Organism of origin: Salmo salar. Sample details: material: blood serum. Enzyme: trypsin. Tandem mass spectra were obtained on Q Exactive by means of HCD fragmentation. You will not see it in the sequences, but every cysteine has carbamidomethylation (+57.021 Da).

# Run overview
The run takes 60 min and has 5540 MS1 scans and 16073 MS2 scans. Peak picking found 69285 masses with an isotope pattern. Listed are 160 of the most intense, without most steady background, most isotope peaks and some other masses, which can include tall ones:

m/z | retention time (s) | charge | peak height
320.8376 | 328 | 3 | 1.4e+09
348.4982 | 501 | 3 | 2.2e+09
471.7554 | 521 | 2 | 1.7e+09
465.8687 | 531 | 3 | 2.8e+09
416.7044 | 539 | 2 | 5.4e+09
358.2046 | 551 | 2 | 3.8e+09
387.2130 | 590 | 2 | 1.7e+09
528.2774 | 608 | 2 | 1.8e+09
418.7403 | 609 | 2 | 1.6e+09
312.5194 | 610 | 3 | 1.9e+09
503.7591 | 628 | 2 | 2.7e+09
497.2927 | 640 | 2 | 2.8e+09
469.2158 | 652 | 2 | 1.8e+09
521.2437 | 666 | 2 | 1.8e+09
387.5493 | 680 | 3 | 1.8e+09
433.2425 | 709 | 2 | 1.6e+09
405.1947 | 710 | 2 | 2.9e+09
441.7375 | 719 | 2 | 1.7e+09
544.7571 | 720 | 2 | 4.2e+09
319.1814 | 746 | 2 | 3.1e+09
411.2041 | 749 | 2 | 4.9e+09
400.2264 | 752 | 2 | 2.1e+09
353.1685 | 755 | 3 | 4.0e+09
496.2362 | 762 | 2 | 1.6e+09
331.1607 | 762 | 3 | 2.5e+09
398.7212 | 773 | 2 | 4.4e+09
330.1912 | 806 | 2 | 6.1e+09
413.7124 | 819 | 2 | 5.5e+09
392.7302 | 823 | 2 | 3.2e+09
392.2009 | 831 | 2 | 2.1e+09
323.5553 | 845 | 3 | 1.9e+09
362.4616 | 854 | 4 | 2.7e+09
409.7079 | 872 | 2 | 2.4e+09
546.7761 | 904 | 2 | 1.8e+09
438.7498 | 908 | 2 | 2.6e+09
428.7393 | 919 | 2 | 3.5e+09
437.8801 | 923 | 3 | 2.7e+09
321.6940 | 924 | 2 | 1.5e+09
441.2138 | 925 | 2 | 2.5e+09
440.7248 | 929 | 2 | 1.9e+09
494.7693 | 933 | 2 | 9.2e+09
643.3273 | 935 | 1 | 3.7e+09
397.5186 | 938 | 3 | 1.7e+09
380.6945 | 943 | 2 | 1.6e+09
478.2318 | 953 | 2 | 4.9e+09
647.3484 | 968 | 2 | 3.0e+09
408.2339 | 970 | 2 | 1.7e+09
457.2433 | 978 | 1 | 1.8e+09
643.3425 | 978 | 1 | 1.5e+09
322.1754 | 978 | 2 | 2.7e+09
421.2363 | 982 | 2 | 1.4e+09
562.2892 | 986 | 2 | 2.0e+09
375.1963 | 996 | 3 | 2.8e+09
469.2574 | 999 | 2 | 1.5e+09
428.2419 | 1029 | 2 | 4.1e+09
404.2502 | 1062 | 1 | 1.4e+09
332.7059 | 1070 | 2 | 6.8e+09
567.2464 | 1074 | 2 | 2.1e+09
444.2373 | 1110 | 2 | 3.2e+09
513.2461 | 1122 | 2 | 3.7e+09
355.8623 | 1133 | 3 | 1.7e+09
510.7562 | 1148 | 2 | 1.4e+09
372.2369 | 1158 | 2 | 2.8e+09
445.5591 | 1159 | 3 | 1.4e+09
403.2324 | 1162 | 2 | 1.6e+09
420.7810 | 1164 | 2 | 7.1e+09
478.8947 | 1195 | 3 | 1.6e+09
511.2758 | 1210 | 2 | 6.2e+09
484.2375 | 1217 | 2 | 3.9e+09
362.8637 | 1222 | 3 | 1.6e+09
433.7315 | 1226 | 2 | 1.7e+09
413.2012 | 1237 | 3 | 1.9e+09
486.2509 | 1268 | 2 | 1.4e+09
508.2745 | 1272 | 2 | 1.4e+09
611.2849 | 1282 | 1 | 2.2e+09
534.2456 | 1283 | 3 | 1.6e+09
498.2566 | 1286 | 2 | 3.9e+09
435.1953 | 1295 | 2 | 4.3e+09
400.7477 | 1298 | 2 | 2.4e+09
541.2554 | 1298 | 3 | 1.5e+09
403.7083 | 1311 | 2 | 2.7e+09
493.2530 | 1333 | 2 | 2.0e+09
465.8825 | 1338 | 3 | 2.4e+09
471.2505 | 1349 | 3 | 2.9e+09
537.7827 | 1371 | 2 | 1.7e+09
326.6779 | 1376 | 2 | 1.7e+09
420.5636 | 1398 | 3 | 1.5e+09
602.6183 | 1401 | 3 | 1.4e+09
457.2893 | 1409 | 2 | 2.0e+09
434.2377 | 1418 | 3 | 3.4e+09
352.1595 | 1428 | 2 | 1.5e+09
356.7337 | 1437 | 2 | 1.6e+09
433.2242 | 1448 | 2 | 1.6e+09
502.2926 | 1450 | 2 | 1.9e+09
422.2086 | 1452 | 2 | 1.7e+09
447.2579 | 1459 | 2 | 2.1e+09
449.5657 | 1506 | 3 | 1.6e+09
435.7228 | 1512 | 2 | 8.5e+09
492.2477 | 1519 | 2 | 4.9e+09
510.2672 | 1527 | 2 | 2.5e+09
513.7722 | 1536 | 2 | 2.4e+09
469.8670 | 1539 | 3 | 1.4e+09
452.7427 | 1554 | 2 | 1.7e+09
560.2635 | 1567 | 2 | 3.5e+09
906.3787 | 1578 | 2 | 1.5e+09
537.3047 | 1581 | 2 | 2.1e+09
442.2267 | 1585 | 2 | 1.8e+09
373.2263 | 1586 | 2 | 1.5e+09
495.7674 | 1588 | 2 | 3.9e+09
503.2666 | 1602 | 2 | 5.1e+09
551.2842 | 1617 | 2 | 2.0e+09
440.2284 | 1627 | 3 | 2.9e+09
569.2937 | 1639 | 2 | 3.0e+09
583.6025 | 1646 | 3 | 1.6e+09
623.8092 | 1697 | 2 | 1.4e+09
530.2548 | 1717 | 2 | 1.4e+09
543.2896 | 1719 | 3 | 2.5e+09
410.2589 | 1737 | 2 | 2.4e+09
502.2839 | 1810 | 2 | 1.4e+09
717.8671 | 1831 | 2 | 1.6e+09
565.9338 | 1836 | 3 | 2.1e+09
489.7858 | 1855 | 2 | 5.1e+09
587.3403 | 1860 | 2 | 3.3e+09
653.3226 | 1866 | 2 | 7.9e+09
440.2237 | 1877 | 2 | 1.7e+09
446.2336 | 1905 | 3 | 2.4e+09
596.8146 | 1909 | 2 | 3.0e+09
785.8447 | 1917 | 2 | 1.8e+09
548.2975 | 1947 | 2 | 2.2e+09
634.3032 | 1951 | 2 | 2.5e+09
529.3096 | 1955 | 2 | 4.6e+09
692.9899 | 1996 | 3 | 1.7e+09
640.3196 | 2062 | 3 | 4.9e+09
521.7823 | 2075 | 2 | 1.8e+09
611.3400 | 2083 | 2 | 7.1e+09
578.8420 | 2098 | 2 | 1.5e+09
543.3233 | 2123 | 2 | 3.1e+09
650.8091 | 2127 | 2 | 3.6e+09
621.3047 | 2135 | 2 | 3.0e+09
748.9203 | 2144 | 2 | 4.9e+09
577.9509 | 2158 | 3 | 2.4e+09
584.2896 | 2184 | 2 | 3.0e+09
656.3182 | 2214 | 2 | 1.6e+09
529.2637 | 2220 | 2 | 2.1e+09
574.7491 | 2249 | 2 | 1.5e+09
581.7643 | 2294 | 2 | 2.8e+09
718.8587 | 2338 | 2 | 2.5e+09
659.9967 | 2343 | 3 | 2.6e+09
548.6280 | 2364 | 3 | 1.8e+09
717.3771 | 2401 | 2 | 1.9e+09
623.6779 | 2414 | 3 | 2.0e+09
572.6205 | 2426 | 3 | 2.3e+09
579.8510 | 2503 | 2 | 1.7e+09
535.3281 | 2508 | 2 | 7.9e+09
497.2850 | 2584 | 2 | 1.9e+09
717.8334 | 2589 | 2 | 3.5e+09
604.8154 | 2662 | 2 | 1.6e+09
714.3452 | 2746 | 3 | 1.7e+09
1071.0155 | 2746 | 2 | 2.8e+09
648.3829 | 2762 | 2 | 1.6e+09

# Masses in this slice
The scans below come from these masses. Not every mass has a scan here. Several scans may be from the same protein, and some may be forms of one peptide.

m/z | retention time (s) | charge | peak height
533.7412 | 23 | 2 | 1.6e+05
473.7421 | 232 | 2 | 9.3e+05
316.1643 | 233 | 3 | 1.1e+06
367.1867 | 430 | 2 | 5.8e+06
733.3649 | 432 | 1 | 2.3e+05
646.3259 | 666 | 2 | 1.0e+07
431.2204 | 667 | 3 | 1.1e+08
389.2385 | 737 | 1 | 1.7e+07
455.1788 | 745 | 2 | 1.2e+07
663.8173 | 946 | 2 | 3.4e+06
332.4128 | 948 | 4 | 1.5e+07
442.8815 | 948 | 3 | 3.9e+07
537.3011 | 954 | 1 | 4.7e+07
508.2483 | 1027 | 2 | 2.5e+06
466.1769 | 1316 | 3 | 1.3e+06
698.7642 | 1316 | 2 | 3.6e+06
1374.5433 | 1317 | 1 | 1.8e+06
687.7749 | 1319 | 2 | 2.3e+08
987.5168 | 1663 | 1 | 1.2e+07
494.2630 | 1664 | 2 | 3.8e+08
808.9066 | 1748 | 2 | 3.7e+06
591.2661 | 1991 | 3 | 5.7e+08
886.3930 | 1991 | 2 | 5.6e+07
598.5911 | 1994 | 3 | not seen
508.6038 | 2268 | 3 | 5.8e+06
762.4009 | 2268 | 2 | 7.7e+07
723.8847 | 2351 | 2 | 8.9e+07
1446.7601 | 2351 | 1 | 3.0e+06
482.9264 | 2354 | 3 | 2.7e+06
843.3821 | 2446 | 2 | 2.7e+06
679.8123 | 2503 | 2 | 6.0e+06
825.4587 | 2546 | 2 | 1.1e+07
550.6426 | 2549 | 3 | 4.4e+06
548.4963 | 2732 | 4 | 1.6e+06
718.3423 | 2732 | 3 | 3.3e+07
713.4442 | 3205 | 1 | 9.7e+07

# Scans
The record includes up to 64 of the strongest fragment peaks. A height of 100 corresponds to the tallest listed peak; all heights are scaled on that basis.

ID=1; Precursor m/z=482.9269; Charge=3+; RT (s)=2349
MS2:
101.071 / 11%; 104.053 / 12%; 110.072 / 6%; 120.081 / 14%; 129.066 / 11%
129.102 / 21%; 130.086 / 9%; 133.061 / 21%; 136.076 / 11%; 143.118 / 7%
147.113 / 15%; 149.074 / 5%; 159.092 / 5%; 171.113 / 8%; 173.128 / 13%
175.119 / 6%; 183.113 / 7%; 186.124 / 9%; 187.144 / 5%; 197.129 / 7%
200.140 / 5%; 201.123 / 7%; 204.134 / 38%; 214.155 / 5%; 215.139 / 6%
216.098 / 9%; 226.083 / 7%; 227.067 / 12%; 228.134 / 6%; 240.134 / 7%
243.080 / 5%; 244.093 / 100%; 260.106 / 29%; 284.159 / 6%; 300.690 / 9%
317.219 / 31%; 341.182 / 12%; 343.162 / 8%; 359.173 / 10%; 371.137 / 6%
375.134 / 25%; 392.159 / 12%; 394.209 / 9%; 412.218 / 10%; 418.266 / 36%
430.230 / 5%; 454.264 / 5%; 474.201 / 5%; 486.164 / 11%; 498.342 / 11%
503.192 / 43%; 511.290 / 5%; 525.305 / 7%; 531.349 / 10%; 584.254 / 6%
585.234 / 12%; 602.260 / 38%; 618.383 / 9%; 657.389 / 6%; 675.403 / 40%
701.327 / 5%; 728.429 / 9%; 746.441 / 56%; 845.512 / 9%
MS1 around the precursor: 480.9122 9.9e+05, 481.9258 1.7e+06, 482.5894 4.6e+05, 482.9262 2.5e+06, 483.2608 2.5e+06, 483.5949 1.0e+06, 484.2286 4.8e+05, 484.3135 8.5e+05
Call: DQMQVVAGSLTLGK
Reliability: 99%
Protein: trypsin (habp2, A0A1S3N3C0)
Interpreted peaks: b2+ 244.093 | y8+ 746.441 | b4+ 503.192 | y7+ 675.403 | y2+ 204.134 | b5+ 602.260 | y4+ 418.266 | y3+ 317.219 | internal QM 260.106 | b3+ 375.134 | y1-H2O+ 129.102 | y1+ 147.113 | b2-NH3+ 227.067 | imm M 104.053 | b5-NH3+ 585.234 | imm Q 101.071 | b4-NH3+ 486.164 | internal AG 129.066 | internal MQV 359.173 | y5+ 531.349 | y2-H2O+ 186.124 | y6-H2O++ 300.690 | y6+ 618.383 | y1-NH3+ 130.086 | a2+ 216.098 | y9+ 845.512 | y8-H2O+ 728.429 | internal VA 171.113 | internal LT-H2O 197.129 | internal VA-CO 143.118 | y4-NH3++ 201.123 | b2-H2O+ 226.083 | internal LT 215.139 | b5-H2O+ 584.254 | y7-H2O+ 657.389 | internal QV 228.134 | internal LT-CO 187.144 | internal QV-CO 200.140 | b6+ 701.327

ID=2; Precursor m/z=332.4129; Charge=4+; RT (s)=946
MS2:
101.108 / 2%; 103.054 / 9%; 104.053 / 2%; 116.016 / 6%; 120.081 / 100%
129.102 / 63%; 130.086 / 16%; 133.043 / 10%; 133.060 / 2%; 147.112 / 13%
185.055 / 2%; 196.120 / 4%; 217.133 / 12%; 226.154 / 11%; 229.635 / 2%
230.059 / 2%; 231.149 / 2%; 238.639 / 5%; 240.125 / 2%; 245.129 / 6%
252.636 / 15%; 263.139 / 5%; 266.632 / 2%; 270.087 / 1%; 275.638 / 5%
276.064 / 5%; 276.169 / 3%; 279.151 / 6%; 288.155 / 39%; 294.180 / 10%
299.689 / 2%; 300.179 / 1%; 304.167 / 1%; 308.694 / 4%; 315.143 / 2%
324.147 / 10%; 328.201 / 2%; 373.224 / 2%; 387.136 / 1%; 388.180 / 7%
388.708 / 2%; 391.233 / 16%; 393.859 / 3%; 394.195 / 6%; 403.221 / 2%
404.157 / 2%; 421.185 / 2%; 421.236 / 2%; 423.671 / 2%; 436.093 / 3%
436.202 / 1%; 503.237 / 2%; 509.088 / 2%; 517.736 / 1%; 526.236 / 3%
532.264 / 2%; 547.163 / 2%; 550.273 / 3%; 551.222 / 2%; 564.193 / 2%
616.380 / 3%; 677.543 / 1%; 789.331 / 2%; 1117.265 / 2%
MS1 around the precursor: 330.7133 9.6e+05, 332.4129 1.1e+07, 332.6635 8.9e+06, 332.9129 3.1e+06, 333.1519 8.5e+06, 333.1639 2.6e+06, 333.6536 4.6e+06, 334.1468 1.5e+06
Call: FKCDCPKPFK
Reliability: 99%
Protein: trypsin (habp2, A0A1S3N3C0)
Interpreted peaks: imm F 120.081 | y1-H2O+ 129.102 | y1-NH3+ 130.086 | y3+ 391.233 | y1+ 147.112 | imm C(cam) 133.043 | y2+ 294.180 | y5++ 308.694 | y3++ 196.120 | internal CDC 436.093 | b2+ 276.169 | y5+ 616.380 | y8++ 526.236 | y9+++ 393.859 | internal KCDC 564.193 | y3-H2O+ 373.224 | imm K 101.108 | y6++ 388.708 | internal KCD 404.157 | b4+ 551.222 | b3+ 436.202 | y5-NH3++ 300.179

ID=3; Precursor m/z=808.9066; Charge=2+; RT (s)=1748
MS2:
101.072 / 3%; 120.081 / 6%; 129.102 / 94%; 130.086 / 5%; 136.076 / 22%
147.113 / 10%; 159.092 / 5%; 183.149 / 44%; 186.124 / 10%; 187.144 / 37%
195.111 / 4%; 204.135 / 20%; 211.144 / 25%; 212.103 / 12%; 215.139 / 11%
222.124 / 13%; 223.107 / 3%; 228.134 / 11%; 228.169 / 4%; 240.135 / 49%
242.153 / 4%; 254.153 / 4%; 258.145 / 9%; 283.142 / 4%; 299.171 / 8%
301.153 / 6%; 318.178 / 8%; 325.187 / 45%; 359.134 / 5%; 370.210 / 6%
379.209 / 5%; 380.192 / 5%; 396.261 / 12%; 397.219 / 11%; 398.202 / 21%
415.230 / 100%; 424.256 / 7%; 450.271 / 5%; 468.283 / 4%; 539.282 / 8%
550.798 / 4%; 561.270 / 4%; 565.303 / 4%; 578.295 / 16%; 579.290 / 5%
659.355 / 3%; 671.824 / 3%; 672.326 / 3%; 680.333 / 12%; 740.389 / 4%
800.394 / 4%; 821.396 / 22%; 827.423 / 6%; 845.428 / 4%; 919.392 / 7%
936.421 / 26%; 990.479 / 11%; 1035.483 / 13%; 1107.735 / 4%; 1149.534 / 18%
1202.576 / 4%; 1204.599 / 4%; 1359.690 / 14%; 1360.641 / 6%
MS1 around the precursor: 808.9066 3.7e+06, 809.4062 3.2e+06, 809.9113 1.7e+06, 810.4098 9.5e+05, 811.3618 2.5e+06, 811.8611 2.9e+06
Call: EKPLNVN[+0.9840]GWYPNGK
Reliability: 99%
Protein: Complement factor H-like (LOC106598656, A0ABM3EHC4)
Interpreted peaks: y4+ 415.230 | y1-H2O+ 129.102 | b2-H2O+ 240.135 | internal PLN 325.187 | internal PL-CO 183.149 | y8+ 936.421 | internal PL 211.144 | imm Y 136.076 | y7+ 821.396 | y4-NH3+ 398.202 | y2+ 204.135 | y10+ 1149.534 | y5+ 578.295 | y9+ 1035.483 | y12++ 680.333 | internal PN 212.103 | internal LN 228.134 | y4-H2O+ 397.219 | y2-H2O+ 186.124 | y1+ 147.113 | b2+ 258.145 | internal PLNVN[+0.9840] 539.282 | y3+ 318.178 | internal PLNV 424.256 | y8-NH3+ 919.392 | y3-NH3+ 301.153 | y1-NH3+ 130.086 | internal N[+0.9840]GW 359.134 | b4-H2O+ 450.271 | imm W 159.092 | b10+ 1202.576 | precursor-NH3++ 800.394 | b4+ 468.283 | b5-NH3+ 565.303 | y5-NH3+ 561.270 | y12-NH3++ iso1 672.326 | y12-NH3++ 671.824

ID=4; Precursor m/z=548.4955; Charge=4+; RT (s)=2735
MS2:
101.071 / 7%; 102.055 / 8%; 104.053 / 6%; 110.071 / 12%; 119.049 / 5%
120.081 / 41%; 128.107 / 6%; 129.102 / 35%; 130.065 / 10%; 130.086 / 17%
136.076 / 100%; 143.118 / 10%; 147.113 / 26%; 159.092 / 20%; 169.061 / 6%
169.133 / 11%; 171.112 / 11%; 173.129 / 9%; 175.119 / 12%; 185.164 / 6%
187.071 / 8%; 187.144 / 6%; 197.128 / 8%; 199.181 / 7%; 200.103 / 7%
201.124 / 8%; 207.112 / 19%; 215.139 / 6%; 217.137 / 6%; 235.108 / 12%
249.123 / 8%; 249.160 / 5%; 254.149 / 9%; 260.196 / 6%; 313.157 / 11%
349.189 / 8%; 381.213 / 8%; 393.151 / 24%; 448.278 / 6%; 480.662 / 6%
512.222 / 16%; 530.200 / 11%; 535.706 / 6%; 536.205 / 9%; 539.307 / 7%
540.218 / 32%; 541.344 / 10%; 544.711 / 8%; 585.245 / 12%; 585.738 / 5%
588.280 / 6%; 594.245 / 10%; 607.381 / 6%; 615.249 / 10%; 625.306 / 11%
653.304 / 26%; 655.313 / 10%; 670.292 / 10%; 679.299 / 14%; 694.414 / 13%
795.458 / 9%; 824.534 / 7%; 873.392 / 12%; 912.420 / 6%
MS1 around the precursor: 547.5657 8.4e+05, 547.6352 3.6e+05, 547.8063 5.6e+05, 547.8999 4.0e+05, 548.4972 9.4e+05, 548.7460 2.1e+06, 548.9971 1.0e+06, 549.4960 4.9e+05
Call: EGSHFIYGIVSWGDQCGLK with a calcium ion in place of two protons (+37.947 Da) (unlocalised)
Reliability: 40%
Protein: trypsin (habp2, A0A1S3N3C0), if the peptide is right
Interpreted peaks: imm Y 136.076 | imm F 120.081 | y1-H2O+ 129.102 | b5-H2O+ 540.218 | y1+ 147.113 | b6-H2O+ 653.304 | b4-H2O+ 393.151 | imm W 159.092 | y1-NH3+ 130.086 | y12++ 679.299 | imm H 110.071 | y10-H2O++ 585.245 | b8-H2O+ 873.392 | internal GI 171.112 | y10++ 594.245 | internal GI-CO 143.118 | y12-H2O++ 670.292 | a1+ 102.055 | y9++ 544.711 | b2+ 187.071 | imm Q 101.071 | b2-H2O+ 169.061 | y9-H2O++ 535.706 | y2+ 260.196 | y5-NH3+ 588.280 | y10-NH3++ 585.738

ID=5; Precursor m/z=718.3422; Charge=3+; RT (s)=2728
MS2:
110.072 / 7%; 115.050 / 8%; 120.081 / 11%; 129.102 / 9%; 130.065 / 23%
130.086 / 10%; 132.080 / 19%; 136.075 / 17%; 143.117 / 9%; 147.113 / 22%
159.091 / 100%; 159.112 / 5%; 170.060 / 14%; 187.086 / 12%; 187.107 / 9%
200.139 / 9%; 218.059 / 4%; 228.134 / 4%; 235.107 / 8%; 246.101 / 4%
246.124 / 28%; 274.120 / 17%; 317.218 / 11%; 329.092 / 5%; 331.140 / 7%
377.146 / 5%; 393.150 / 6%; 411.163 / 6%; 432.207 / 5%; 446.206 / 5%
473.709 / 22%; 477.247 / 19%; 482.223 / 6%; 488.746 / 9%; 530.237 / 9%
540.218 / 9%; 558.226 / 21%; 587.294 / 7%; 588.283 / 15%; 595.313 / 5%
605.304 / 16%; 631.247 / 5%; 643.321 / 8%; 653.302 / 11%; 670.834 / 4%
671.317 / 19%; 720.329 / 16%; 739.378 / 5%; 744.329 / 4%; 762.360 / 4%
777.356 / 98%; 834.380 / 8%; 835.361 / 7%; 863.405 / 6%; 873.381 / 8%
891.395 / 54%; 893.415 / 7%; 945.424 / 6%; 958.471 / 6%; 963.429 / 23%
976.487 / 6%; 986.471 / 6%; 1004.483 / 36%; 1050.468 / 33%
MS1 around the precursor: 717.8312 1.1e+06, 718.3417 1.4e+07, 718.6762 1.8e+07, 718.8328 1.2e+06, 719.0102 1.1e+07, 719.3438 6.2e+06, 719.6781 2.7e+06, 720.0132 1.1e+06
Call: EGSHFIYGIVSWGDQCGLK
Reliability: 99%
Protein: trypsin (habp2, A0A1S3N3C0)
Interpreted peaks: imm W 159.091 | y7+ 777.356 | b8+ 891.395 | b9+ 1004.483 | y9+ 1050.468 | internal SW-CO 246.124 | y8+ 963.429 | y1+ 147.113 | y8-NH3++ 473.709 | b5+ 558.226 | y4+ 477.247 | b6+ 671.317 | imm Y 136.075 | internal SW 274.120 | y5+ 605.304 | y6+ 720.329 | y5-NH3+ 588.283 | b6-H2O+ 653.302 | imm F 120.081 | y3+ 317.218 | y1-NH3+ 130.086 | a5+ 530.237 | y1-H2O+ 129.102 | internal VS 187.107 | b5-H2O+ 540.218 | b7+ 834.380 | b8-H2O+ 873.381 | a6+ 643.321 | imm H 110.072 | internal SWG 331.140 | y15-NH3++ 863.405 | b9-H2O+ 986.471 | y8-H2O+ 945.424 | a9+ 976.487 | b4-H2O+ 393.150 | y8++ 482.223 | b4+ 411.163 | b8++ 446.206 | y3++ 159.112 | internal CG 218.059

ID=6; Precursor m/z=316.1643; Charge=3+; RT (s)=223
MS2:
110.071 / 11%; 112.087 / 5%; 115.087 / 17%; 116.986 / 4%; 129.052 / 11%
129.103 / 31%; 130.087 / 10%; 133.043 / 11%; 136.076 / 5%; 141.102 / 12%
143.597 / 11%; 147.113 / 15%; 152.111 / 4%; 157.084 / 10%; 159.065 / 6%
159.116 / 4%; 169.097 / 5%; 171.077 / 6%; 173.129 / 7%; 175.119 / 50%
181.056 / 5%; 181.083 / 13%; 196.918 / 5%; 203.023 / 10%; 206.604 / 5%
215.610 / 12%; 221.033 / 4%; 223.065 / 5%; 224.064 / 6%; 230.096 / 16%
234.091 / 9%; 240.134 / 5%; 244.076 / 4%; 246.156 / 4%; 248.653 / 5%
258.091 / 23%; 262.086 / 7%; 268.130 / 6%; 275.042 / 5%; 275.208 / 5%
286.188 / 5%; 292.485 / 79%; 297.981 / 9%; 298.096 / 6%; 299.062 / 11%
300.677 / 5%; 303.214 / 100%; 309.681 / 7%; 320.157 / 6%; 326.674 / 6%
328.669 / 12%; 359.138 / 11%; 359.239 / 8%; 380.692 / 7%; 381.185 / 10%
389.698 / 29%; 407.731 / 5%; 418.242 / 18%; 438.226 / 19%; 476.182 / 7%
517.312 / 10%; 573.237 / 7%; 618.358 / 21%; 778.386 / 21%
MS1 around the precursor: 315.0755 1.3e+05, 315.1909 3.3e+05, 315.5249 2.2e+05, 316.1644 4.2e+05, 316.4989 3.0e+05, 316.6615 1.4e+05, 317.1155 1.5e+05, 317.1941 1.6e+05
Call: APCTVDKR
Reliability: 99%
Protein: Complement factor H-like (LOC106598656, A0ABM3EHC4)
Interpreted peaks: y2+ 303.214 | y7+++ 292.485 | y1+ 175.119 | y6++ 389.698 | internal PC 258.091 | y5+ 618.358 | y6+ 778.386 | y7++ 438.226 | y3+ 418.242 | internal PC-CO 230.096 | a2+ 141.102 | internal PCT 359.138 | y2-NH3++ 143.597 | imm C(cam) 133.043 | y6-NH3++ 381.185 | y4+ 517.312 | internal CT-CO 234.091 | y5++ 309.681 | internal CTVD 476.182 | internal PCTVD 573.237 | internal CT 262.086 | y6-H2O++ 380.692 | b2+ 169.097 | y2-NH3+ 286.188 | y5-H2O++ 300.677 | imm R-NH3 112.087 | internal CT-H2O 244.076 | y2++ 152.111

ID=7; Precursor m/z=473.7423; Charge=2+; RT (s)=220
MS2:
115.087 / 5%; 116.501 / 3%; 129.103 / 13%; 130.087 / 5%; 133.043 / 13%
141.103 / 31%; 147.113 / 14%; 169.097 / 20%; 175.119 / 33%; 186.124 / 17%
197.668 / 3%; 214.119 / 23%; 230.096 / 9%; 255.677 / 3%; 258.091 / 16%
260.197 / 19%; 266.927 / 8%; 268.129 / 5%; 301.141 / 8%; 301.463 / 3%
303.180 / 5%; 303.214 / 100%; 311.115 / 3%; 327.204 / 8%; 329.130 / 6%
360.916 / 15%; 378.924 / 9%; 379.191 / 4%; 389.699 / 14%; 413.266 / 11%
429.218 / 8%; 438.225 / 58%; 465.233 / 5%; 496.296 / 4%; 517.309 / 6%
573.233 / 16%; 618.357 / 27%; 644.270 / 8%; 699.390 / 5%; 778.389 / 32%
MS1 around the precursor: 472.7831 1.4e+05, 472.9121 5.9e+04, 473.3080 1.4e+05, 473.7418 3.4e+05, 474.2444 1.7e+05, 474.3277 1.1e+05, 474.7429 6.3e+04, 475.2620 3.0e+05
Same neutral mass as scan 6, in a different charge state and at about the same time. Shared peaks include scan 6's b2+, y1+, y2+, y4+, y5+, y6+, y6++ and y7++.
Call: APCTVDKR
Reliability: 99%
Protein: Complement factor H-like (LOC106598656, A0ABM3EHC4)
Interpreted peaks: y2+ 303.214 | y7++ 438.225 | y1+ 175.119 | y6+ 778.389 | a2+ 141.103 | y5+ 618.357 | b2+ 169.097 | internal PCTVD 573.233 | internal PC 258.091 | y6++ 389.699 | imm C(cam) 133.043 | internal PC-CO 230.096 | y7-H2O++ 429.218 | b6+ 644.270 | b3+ 329.130 | y4+ 517.309 | precursor-NH3++ 465.233 | b3-H2O+ 311.115

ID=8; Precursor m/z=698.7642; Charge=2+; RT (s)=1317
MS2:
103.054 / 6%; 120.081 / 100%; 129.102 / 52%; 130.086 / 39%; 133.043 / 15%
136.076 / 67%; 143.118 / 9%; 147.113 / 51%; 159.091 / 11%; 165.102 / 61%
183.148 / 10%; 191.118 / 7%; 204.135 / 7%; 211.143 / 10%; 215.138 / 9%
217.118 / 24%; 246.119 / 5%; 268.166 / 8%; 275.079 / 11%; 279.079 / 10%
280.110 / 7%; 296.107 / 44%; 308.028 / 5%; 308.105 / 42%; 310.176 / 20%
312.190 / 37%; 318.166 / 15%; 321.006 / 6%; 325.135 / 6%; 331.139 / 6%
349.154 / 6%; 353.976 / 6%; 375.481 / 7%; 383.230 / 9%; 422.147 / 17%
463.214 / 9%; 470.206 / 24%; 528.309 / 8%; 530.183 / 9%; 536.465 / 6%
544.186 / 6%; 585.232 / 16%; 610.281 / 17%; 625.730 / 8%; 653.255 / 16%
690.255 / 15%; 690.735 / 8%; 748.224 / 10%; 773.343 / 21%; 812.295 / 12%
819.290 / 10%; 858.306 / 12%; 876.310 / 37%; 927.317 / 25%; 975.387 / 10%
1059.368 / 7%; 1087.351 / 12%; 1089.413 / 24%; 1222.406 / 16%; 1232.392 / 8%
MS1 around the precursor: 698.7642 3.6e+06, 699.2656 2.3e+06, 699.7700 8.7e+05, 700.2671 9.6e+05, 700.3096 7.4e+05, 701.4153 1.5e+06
Call: FCNVGPDDCYK plus a sodium ion in place of a proton (+21.982 Da), site not determined
Reliability: 90%
Protein: trypsin (habp2, A0A1S3N3C0)
Interpreted peaks: imm F 120.081 | imm Y 136.076 | y1-H2O+ 129.102 | y1+ 147.113 | b2+ 308.105 | y1-NH3+ 130.086 | y7+ 876.310 | b8+ 927.317 | y3+ 470.206 | y9+ 1089.413 | y2+ 310.176 | b3+ 422.147 | y4+ 585.232 | precursor-NH3++ 690.255 | imm C(cam) 133.043 | y7-H2O+ 858.306 | b9+ 1087.351 | b7+ 812.295 | internal CN 275.079 | y8+ 975.387 | y6+ 819.290 | b10-H2O+ 1232.392 | a2+ 280.110

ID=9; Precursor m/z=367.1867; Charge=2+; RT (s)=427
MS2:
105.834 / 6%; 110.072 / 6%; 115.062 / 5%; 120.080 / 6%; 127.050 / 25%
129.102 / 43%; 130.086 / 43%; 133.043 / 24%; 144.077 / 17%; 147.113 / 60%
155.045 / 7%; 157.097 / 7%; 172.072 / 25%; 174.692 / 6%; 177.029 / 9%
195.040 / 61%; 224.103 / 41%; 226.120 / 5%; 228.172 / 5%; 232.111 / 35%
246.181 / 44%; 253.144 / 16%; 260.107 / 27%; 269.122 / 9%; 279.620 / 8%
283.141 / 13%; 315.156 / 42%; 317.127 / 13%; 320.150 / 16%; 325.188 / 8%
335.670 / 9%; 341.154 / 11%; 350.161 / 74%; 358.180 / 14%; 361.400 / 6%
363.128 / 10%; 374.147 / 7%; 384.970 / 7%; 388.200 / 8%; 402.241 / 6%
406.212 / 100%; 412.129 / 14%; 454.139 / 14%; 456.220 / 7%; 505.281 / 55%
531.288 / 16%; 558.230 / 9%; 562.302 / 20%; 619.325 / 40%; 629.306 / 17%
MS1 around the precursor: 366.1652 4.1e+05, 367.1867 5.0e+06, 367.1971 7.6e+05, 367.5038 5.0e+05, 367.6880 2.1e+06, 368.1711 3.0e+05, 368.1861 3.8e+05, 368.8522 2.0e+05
Call: NGGVCVK
Reliability: 99%
Protein: trypsin (habp2, A0A1S3N3C0)
Interpreted peaks: y3+ 406.212 | y1+ 147.113 | y4+ 505.281 | y2+ 246.181 | y1-NH3+ 130.086 | y1-H2O+ 129.102 | y6+ 619.325 | internal VC-CO 232.111 | internal VC 260.107 | b2+ 172.072 | imm C(cam) 133.043 | y5+ 562.302 | a2+ 144.077 | y4++ 253.144 | precursor-H2O++ 358.180 | internal GVC 317.127 | y3-H2O+ 388.200 | b2-NH3+ 155.045 | internal GV 157.097 | internal GGVC 374.147 | y2-H2O+ 228.172

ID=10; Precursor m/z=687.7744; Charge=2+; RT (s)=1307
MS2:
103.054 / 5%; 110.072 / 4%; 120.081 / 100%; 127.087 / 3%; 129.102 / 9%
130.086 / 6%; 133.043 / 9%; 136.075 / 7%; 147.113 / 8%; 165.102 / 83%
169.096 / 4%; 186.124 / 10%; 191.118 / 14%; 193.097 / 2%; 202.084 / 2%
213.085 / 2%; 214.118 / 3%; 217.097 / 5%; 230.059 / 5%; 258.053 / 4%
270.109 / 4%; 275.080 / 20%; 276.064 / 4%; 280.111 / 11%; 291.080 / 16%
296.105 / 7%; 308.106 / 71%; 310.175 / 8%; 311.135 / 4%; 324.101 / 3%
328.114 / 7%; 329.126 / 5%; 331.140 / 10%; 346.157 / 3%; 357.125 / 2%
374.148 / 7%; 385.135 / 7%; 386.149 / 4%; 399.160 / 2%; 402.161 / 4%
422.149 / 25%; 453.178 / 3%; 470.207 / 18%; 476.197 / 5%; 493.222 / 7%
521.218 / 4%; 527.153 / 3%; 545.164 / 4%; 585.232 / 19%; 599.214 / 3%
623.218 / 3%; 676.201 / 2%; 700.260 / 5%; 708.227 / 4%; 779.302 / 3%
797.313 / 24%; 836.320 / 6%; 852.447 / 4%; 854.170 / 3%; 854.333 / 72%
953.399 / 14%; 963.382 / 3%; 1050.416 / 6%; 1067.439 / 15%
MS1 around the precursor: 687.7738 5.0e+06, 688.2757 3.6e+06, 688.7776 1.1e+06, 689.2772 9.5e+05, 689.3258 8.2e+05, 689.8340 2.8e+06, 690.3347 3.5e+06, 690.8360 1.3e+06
Relative to scan 8, this peptide measures about 21.98 Da lighter. Recurring here: scan 8's b2+, b3+, y1+, y2+, y3+ and y4+. Shifted by that mass: that scan's y6+ to 797.313, y7+ to 854.333, y8+ to 953.399, y9+ to 1067.439.
Call: FCNVGPDDCYK
Reliability: 99%
Protein: trypsin (habp2, A0A1S3N3C0)
Interpreted peaks: imm F 120.081 | y7+ 854.333 | b2+ 308.106 | b3+ 422.149 | y6+ 797.313 | internal CN 275.080 | y4+ 585.232 | y3+ 470.207 | y9+ 1067.439 | y8+ 953.399 | a2+ 280.111 | internal NV-CO 186.124 | imm C(cam) 133.043 | y1-H2O+ 129.102 | y2+ 310.175 | y1+ 147.113 | internal CY-CO 296.105 | internal PDD 328.114 | a4+ 493.222 | imm Y 136.075 | internal CNV 374.148 | internal GPDD 385.135 | y1-NH3+ 130.086 | y7-H2O+ 836.320 | y9-NH3+ 1050.416 | y5+ 700.260 | b4+ 521.218 | internal DC 276.064 | internal GPD 270.109 | y6-H2O+ 779.302 | internal NV 214.118 | y3-NH3+ 453.178 | internal CY 324.101 | y6++ 399.160 | internal PD 213.085

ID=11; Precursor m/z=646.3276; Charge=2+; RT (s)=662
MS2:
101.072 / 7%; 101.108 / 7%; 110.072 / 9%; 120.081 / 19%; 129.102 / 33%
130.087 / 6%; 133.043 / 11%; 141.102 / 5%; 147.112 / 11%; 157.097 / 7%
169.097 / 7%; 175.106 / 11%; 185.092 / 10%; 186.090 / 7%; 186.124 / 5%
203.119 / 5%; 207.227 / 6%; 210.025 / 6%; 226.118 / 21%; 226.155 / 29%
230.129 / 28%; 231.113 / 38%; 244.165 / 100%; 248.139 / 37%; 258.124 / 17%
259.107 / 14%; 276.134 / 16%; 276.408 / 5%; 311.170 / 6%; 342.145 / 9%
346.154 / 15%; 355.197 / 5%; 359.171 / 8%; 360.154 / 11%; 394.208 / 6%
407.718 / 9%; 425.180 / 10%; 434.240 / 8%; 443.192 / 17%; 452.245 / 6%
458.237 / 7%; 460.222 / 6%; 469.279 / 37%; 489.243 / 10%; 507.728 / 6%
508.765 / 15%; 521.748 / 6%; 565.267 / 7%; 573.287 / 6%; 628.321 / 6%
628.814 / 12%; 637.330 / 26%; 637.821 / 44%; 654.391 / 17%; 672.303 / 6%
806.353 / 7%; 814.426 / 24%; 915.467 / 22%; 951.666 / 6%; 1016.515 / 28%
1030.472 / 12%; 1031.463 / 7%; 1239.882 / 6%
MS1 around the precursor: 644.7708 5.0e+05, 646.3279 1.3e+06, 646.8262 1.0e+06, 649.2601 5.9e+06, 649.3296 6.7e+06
Call: QFTTCGKPQPK
Reliability: 99%
Protein: trypsin (habp2, A0A1S3N3C0)
Interpreted peaks: y2+ 244.165 | precursor-NH3++ 637.821 | y4+ 469.279 | a2+ 248.139 | y1-H2O+ 129.102 | y2-H2O+ 226.155 | y9+ 1016.515 | precursor-H2O++ 637.330 | y7+ 814.426 | y8+ 915.467 | internal PQ 226.118 | imm F 120.081 | y6+ 654.391 | b2-H2O+ 258.124 | b2+ 276.134 | y9++ 508.765 | internal CGK 346.154 | b2-NH3+ 259.107 | b9-H2O+ 1030.472 | y1+ 147.112 | imm C(cam) 133.043 | b3-NH3+ 360.154 | y7++ 407.718 | b3-H2O+ 359.171 | imm K 101.108 | a1+ 101.072 | y8++ 458.237 | b9-NH3+ 1031.463 | b7-NH3+ 806.353 | y4-NH3+ 452.245 | b4-H2O+ 460.222 | y1-NH3+ 130.087 | y10-H2O++ 573.287 | y3-NH3+ 355.197 | internal GK 186.124

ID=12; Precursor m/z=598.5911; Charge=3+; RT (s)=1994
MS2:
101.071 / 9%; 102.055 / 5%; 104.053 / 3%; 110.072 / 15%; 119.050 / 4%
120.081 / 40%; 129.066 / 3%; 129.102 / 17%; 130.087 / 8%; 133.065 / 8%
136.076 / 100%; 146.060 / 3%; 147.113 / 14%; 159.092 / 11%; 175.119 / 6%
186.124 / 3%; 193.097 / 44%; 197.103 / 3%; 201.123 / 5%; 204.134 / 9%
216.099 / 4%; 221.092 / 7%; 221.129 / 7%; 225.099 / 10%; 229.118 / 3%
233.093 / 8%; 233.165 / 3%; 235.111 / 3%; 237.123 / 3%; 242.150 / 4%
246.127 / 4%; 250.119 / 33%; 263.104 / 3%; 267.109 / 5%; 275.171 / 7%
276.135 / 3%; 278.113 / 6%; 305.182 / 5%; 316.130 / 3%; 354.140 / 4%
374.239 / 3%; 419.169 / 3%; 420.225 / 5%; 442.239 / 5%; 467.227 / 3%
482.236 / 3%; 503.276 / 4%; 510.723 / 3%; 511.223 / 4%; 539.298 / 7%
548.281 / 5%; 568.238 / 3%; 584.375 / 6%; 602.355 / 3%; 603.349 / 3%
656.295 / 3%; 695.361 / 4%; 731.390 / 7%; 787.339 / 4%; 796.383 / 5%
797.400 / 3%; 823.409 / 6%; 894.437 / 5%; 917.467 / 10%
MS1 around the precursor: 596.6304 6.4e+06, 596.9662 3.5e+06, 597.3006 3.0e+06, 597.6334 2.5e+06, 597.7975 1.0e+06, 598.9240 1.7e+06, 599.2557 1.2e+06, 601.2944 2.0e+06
Call: GYFDLDEETYPHGTK with a sodium ion in place of a proton (+21.982 Da) (unlocalised)
Reliability: 40%
Protein: Complement factor H-like (LOC106598656, A0ABM3EHC4), if the peptide is right
Interpreted peaks: imm Y 136.076 | a2+ 193.097 | imm F 120.081 | y1-H2O+ 129.102 | imm H 110.072 | y1+ 147.113 | y1-NH3+ 130.087 | y5+ 539.298 | b2+ 221.092 | internal DL-CO 201.123 | y3+ 305.182 | imm E 102.055 | y4+ 442.239 | y13++ 787.339 | internal DL 229.118 | y11++ 656.295 | internal FD 263.104

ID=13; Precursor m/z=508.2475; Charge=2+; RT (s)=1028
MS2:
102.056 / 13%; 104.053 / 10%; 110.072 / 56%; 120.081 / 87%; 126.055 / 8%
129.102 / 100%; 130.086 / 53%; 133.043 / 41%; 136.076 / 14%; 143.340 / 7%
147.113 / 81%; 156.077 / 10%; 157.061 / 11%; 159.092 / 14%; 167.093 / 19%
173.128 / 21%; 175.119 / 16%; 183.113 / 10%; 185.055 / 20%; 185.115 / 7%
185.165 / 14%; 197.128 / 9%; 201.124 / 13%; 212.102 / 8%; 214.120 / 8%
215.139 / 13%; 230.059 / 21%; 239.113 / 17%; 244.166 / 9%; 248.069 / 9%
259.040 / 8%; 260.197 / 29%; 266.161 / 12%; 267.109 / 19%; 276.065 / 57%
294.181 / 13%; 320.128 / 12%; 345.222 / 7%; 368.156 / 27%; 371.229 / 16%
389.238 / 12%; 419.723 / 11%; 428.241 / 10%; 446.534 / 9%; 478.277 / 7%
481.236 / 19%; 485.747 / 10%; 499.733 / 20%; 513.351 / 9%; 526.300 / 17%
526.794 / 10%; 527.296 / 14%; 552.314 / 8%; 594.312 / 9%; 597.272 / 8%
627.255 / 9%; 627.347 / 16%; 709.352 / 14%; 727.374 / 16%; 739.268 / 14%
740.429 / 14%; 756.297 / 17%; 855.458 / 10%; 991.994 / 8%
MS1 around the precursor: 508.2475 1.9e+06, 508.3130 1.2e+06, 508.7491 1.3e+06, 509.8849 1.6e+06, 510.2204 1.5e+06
Call: CDLTHEIK
Reliability: 99%
Protein: Complement factor H-like (LOC106598656, A0ABM3EHC4)
Interpreted peaks: y1-H2O+ 129.102 | y1+ 147.113 | b2+ 276.065 | imm H 110.072 | y1-NH3+ 130.086 | a1+ 133.043 | y2+ 260.197 | internal THE 368.156 | precursor-NH3++ 499.733 | b6+ 756.297 | y4+ 526.300 | y3-H2O+ 371.229 | y5+ 627.347 | y6+ 740.429 | imm E 102.056 | y3+ 389.238 | y7-NH3++ 419.723 | y7+ 855.458 | a2+ 248.069 | b5+ 627.255

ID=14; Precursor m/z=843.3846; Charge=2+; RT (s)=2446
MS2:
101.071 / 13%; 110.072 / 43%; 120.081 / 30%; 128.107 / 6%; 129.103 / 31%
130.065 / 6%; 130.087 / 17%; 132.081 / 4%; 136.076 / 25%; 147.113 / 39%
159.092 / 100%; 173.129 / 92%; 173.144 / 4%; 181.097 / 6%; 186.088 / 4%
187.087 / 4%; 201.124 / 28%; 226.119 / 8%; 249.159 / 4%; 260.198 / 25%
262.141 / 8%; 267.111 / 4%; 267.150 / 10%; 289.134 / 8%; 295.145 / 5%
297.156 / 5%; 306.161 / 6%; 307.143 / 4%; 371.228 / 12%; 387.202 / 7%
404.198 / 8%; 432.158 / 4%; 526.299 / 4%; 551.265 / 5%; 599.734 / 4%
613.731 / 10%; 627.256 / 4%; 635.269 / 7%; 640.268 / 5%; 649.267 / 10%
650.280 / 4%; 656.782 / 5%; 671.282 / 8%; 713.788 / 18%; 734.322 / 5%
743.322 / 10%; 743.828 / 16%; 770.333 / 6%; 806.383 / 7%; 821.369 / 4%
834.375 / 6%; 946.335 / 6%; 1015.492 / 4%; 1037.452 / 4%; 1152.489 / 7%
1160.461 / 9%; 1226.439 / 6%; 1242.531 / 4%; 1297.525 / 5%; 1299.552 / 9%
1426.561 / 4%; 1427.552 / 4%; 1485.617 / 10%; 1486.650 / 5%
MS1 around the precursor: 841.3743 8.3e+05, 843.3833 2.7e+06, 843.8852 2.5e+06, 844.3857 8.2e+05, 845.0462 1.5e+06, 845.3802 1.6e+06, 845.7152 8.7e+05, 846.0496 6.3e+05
Relative to scan 13, this peptide measures about 670.27 Da heavier. Recurring here: scan 13's y1+, y2+ and y4+. Shifted by that mass: that scan's b2+ to 946.335 (b7+ here), b5+ to 1297.525 (b10+ here), b6+ to 1426.561 (b11+ here).
Call: TVWFDCDLTHEIK + a sodium ion in place of a proton (+21.982 Da) (site open)
Reliability: 90%
Protein: Complement factor H-like (LOC106598656, A0ABM3EHC4)
Interpreted peaks: imm W 159.092 | a2+ 173.129 | imm H 110.072 | y1+ 147.113 | y1-H2O+ 129.103 | imm F 120.081 | b2+ 201.124 | y2+ 260.198 | b11++ 713.788 | y1-NH3+ 130.087 | y11++ iso1 743.828 | y3-H2O+ 371.228 | y11++ 743.322 | y11+ 1485.617 | b10++ 649.267 | y10+ 1299.552 | b9+ 1160.461 | b5+ 671.282 | b3+ 387.202 | y9+ 1152.489 | b7+ 946.335 | b12++ 770.333 | precursor-H2O++ 834.375 | b10-H2O++ 640.268 | b10+ 1297.525 | y11-H2O++ 734.322 | y8+ 1015.492 | b11+ 1426.561 | y10++ 650.280 | y4+ 526.299

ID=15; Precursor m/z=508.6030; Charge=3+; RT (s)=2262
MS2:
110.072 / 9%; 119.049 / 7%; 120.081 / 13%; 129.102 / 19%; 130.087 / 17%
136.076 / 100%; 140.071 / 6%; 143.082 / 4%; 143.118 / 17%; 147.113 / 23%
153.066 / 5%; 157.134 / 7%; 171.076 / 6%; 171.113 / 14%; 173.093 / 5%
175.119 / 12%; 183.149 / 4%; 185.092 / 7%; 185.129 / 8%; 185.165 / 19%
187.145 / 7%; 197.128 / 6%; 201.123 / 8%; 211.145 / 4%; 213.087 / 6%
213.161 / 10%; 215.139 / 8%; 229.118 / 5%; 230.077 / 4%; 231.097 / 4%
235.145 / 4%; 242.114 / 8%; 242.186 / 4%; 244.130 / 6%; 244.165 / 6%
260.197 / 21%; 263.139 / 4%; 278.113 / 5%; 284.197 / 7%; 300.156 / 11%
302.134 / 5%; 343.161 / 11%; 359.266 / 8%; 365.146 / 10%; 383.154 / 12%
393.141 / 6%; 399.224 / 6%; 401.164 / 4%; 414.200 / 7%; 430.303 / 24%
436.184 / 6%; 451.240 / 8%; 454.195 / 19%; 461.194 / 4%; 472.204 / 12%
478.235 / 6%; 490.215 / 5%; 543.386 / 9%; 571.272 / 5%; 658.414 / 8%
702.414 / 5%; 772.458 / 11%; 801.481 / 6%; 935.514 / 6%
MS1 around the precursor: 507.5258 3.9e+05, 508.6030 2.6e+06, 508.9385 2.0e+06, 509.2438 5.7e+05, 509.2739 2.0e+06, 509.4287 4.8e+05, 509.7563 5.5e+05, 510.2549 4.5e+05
Call: ETSTAVYNDIAVLK
Reliability: 99%
Protein: trypsin (habp2, A0A1S3N3C0)
Interpreted peaks: imm Y 136.076 | y4+ 430.303 | y1+ 147.113 | y2+ 260.197 | y1-H2O+ 129.102 | internal VL-CO 185.165 | internal AV-CO 143.118 | y1-NH3+ 130.087 | internal AV 171.113 | b5-H2O+ 472.204 | y7+ 772.458 | internal DIA 300.156 | internal NDI 343.161 | internal VL 213.161 | y5+ 543.386 | y6+ 658.414 | y3+ 359.266 | internal IA 185.129 | internal DI-CO 201.123 | internal IA-CO 157.134 | internal NDIA 414.200 | internal IAV 284.197 | internal YND 393.141 | y8+ 935.514 | b2-H2O+ 213.087 | internal DIAV 399.224 | internal YN 278.113 | internal DI 229.118 | b5+ 490.215 | b6-H2O+ 571.272 | internal TA 173.093 | y2-H2O+ 242.186 | b2+ 231.097 | internal ND 230.077 | internal VY-CO 235.145 | b4-H2O+ 401.164 | internal VY 263.139

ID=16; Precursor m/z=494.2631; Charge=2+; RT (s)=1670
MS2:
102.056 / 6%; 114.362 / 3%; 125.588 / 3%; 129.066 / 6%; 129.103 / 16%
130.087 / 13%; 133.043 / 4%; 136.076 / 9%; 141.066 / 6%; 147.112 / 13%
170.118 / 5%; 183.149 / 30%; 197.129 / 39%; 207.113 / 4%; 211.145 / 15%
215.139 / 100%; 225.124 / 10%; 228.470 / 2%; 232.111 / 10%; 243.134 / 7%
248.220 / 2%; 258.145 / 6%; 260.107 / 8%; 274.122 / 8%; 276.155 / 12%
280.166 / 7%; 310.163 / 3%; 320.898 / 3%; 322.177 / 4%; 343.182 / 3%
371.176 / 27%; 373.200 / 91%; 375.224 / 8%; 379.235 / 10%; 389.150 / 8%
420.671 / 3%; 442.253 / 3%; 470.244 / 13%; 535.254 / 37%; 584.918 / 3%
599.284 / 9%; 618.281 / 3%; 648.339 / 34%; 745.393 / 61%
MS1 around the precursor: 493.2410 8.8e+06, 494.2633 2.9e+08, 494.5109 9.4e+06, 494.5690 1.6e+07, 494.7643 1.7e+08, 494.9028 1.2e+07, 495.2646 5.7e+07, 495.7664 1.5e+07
Call: ELPLCVEK
Reliability: 99%
Protein: Complement factor H-like (LOC106598656, A0ABM3EHC4)
Interpreted peaks: a2+ 215.139 | y6++ 373.200 | y6+ 745.393 | y4+ 535.254 | y5+ 648.339 | internal LP-CO 183.149 | internal PLC 371.176 | y1-H2O+ 129.103 | internal LP 211.145 | y1+ 147.112 | y1-NH3+ 130.087 | internal PLCV 470.244 | y2+ 276.155 | b2-H2O+ 225.124 | internal CV-CO 232.111 | internal PLCVE 599.284 | internal CV 260.107 | internal CVE 389.150 | internal LC 274.122 | y3+ 375.224 | b2+ 243.134 | a1+ 102.056 | y2-H2O+ 258.145 | imm C(cam) 133.043 | b3-H2O+ 322.177

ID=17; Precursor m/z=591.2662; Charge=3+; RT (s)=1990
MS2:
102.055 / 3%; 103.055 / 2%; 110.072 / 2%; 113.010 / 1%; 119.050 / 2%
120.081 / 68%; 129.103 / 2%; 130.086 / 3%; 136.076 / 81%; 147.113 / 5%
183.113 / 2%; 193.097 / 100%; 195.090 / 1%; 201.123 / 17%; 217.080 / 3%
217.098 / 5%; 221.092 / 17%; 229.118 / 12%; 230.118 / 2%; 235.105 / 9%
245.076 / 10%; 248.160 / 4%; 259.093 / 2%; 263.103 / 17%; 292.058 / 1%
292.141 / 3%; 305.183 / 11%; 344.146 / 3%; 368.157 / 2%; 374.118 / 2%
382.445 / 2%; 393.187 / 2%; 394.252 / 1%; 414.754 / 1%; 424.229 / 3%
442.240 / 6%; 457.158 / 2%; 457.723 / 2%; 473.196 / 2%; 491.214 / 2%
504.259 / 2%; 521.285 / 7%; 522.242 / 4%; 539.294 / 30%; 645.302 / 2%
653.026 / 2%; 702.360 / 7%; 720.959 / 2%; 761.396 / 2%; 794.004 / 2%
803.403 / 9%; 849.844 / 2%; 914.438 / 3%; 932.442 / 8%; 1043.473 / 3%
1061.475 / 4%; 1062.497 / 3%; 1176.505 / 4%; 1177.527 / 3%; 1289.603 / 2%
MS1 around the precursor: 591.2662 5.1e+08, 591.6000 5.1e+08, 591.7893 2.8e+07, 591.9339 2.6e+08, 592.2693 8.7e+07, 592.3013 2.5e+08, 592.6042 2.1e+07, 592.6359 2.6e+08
Call: GYFDLDEETYPHGTK
Reliability: 99%
Protein: Complement factor H-like (LOC106598656, A0ABM3EHC4)
Interpreted peaks: a2+ 193.097 | imm Y 136.076 | imm F 120.081 | y5+ 539.294 | internal DL-CO 201.123 | internal FD 263.103 | b2+ 221.092 | internal DL 229.118 | y3+ 305.183 | internal DE 245.076 | y7+ 803.403 | y8+ 932.442 | y5-H2O+ 521.285 | y6+ 702.360 | y4+ 442.240 | y1+ 147.113 | y10+ 1176.505 | y9+ 1061.475 | y2+ 248.160 | y9-H2O++ 522.242 | internal DLD 344.146 | internal DE-CO 217.080 | y4-H2O+ 424.229 | y1-NH3+ 130.086 | y9-H2O+ 1043.473 | imm E 102.055 | internal PHG 292.141 | y8-H2O+ 914.438 | internal PHGT 393.187 | internal FDLD 491.214 | internal DEE 374.118 | imm H 110.072 | internal EE 259.093 | y1-H2O+ 129.103 | y11++ 645.302 | y11+ 1289.603 | y8-H2O++ 457.723 | b3+ 368.157

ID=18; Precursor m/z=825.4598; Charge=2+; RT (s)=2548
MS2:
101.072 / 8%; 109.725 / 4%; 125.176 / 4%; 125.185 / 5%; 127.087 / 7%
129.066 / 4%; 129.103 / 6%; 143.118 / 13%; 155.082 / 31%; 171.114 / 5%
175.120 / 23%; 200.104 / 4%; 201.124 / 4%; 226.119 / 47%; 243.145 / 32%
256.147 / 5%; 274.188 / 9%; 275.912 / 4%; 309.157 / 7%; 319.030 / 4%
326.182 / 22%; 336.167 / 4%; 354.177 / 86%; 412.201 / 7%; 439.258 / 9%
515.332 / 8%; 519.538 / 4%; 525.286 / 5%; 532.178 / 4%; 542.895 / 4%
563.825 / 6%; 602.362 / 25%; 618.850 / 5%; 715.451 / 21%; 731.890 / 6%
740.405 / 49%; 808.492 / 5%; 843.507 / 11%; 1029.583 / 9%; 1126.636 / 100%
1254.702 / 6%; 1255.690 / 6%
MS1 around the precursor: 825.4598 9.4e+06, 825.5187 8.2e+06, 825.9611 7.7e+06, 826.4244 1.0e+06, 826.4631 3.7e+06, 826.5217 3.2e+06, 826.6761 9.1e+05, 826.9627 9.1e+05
Call: AVPGAQPWQLSLQVR
Reliability: 99%
Protein: trypsin (habp2, A0A1S3N3C0)
Interpreted peaks: y9+ 1126.636 | internal PGAQ 354.177 | y13++ 740.405 | internal QP 226.119 | internal PG 155.082 | y5+ 602.362 | y1+ 175.120 | y6+ 715.451 | a2+ 143.118 | y7+ 843.507 | y2+ 274.188 | y8+ 1029.583 | imm Q 101.072 | y4+ 515.332 | internal QPW 412.201 | internal PG-CO 127.087 | y10+ 1254.702 | y9++ 563.825 | y13-NH3++ 731.890 | y10-H2O++ 618.850 | b2+ 171.114 | internal PWQL 525.286 | internal AQ 200.104 | internal LS 201.124 | internal GA 129.066

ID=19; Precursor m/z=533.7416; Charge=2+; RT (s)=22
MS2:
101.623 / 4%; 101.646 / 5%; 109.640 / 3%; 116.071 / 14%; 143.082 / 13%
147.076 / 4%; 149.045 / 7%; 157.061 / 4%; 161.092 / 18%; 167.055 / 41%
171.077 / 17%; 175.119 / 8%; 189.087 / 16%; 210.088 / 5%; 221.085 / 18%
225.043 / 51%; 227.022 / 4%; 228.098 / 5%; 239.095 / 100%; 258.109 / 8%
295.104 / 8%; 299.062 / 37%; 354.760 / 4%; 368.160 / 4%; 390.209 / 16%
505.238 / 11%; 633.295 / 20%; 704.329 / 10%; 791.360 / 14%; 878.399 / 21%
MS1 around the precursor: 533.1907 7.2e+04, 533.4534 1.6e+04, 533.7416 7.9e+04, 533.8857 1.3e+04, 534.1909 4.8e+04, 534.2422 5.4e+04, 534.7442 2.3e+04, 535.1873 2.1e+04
Call: STSSAQDSQR
Reliability: 99%
Protein: Complement factor H-like (LOC106598656, A0ABM3EHC4)
Interpreted peaks: y8+ 878.399 | y5+ 633.295 | a2+ 161.092 | b2-H2O+ 171.077 | b2+ 189.087 | y3+ 390.209 | y7+ 791.360 | y4+ 505.238 | y6+ 704.329 | b3-H2O+ 258.109 | y1+ 175.119

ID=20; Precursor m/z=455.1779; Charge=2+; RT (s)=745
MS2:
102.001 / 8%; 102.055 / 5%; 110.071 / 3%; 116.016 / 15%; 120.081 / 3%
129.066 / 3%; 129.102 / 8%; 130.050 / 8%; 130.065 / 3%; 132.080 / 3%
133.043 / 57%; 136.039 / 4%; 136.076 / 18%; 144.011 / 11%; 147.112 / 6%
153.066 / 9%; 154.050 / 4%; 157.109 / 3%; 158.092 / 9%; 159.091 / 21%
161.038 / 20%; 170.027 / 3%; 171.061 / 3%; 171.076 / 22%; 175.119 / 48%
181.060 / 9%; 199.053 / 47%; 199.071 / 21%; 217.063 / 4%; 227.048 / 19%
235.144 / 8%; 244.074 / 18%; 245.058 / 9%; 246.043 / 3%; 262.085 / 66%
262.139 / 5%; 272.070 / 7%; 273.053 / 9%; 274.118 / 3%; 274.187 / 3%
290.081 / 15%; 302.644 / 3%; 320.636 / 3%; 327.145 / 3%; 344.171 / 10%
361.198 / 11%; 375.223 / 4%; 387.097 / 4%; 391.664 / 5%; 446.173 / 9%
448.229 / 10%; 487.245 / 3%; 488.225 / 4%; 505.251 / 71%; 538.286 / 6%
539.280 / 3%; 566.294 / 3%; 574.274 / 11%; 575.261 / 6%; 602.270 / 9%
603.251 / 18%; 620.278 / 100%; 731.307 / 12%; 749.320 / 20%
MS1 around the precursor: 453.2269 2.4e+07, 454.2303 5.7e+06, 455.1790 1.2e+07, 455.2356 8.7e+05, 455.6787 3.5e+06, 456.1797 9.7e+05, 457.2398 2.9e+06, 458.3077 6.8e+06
Call: CEN[+0.9840]GSWR
Reliability: 99%
Protein: Complement factor H-like (LOC106598656, A0ABM3EHC4)
Interpreted peaks: y5+ 620.278 | y4+ 505.251 | a2+ 262.085 | a1+ 133.043 | y1+ 175.119 | imm W 159.091 | y6+ 749.320 | y5-NH3+ 603.251 | b2+ 290.081 | y6-H2O+ 731.307 | y2+ 361.198 | y3+ 448.229 | y2-NH3+ 344.171 | y1-NH3+ 158.092 | precursor-H2O++ 446.173 | y5-H2O+ 602.270 | b2-H2O+ 272.070 | imm E 102.055 | y4-NH3+ 488.225 | b3-H2O+ 387.097 | y4-H2O+ 487.245 | y1-H2O+ 157.109 | internal SW 274.118

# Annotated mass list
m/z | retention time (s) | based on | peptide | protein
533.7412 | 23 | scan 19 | STSSAQDSQR | Complement factor H-like (A0ABM3EHC4)
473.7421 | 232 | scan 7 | APCTVDKR | Complement factor H-like (A0ABM3EHC4)
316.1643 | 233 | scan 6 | APCTVDKR | Complement factor H-like (A0ABM3EHC4)
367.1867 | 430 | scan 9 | NGGVCVK | habp2
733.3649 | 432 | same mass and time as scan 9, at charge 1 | NGGVCVK | habp2
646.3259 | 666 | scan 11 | QFTTCGKPQPK | habp2
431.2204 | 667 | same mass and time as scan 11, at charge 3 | QFTTCGKPQPK | habp2
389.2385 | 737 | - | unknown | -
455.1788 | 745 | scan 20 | CEN[+0.9840]GSWR | Complement factor H-like (A0ABM3EHC4)
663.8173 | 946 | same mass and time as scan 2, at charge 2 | FKCDCPKPFK | habp2
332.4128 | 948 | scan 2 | FKCDCPKPFK | habp2
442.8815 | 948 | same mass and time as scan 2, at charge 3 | FKCDCPKPFK | habp2
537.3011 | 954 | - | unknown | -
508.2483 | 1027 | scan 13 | CDLTHEIK | Complement factor H-like (A0ABM3EHC4)
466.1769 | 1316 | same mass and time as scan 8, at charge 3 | FCNVGPDDCYK, carrying a sodium ion in place of a proton (+21.982 Da) at an undetermined site | habp2
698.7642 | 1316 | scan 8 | FCNVGPDDCYK, carrying a sodium ion in place of a proton (+21.982 Da) at an undetermined site | habp2
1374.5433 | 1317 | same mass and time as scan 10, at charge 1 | FCNVGPDDCYK | habp2
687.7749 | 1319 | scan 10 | FCNVGPDDCYK | habp2
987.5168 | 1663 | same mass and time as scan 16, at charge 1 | ELPLCVEK | Complement factor H-like (A0ABM3EHC4)
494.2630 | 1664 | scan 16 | ELPLCVEK | Complement factor H-like (A0ABM3EHC4)
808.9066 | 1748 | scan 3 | EKPLNVN[+0.9840]GWYPNGK | Complement factor H-like (A0ABM3EHC4)
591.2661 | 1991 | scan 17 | GYFDLDEETYPHGTK | Complement factor H-like (A0ABM3EHC4)
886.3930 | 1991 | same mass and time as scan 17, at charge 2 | GYFDLDEETYPHGTK | Complement factor H-like (A0ABM3EHC4)
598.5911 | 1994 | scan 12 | GYFDLDEETYPHGTK plus a sodium ion in place of a proton (+21.982 Da), site not determined (only a guess) | Complement factor H-like (A0ABM3EHC4), if the peptide is right
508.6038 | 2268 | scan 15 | ETSTAVYNDIAVLK | habp2
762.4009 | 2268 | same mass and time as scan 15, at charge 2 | ETSTAVYNDIAVLK | habp2
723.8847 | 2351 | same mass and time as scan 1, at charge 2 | DQMQVVAGSLTLGK | habp2
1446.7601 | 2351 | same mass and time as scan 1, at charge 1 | DQMQVVAGSLTLGK | habp2
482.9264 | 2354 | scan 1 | DQMQVVAGSLTLGK | habp2
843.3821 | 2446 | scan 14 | TVWFDCDLTHEIK plus a sodium ion in place of a proton (+21.982 Da), site not determined | Complement factor H-like (A0ABM3EHC4)
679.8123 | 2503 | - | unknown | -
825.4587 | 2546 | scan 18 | AVPGAQPWQLSLQVR | habp2
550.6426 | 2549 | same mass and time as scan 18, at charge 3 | AVPGAQPWQLSLQVR | habp2
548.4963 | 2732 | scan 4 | EGSHFIYGIVSWGDQCGLK + a calcium ion in place of two protons (+37.947 Da) (site open) (only a guess) | habp2, if the peptide is right
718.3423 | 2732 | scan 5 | EGSHFIYGIVSWGDQCGLK | habp2
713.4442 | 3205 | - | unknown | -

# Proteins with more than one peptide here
- Scans 1, 2, 5, 8, 9, 10, 11, 15 and 18: 8 peptides of trypsin (habp2, A0A1S3N3C0). These scans cover residues 102-111, 167-173, 190-200, 364-374, 386-400, 433-446, 467-480 and 582-600 of its 623 residues. Scan 4 may belong here too.
- Scans 3, 6, 7, 13, 14, 16, 17, 19 and 20: 8 peptides of Complement factor H-like (LOC106598656, A0ABM3EHC4). These scans cover residues 44-58, 107-133, 140-154, 272-281 and 1280-1287 of its 1299 residues. Scan 12 may belong here too.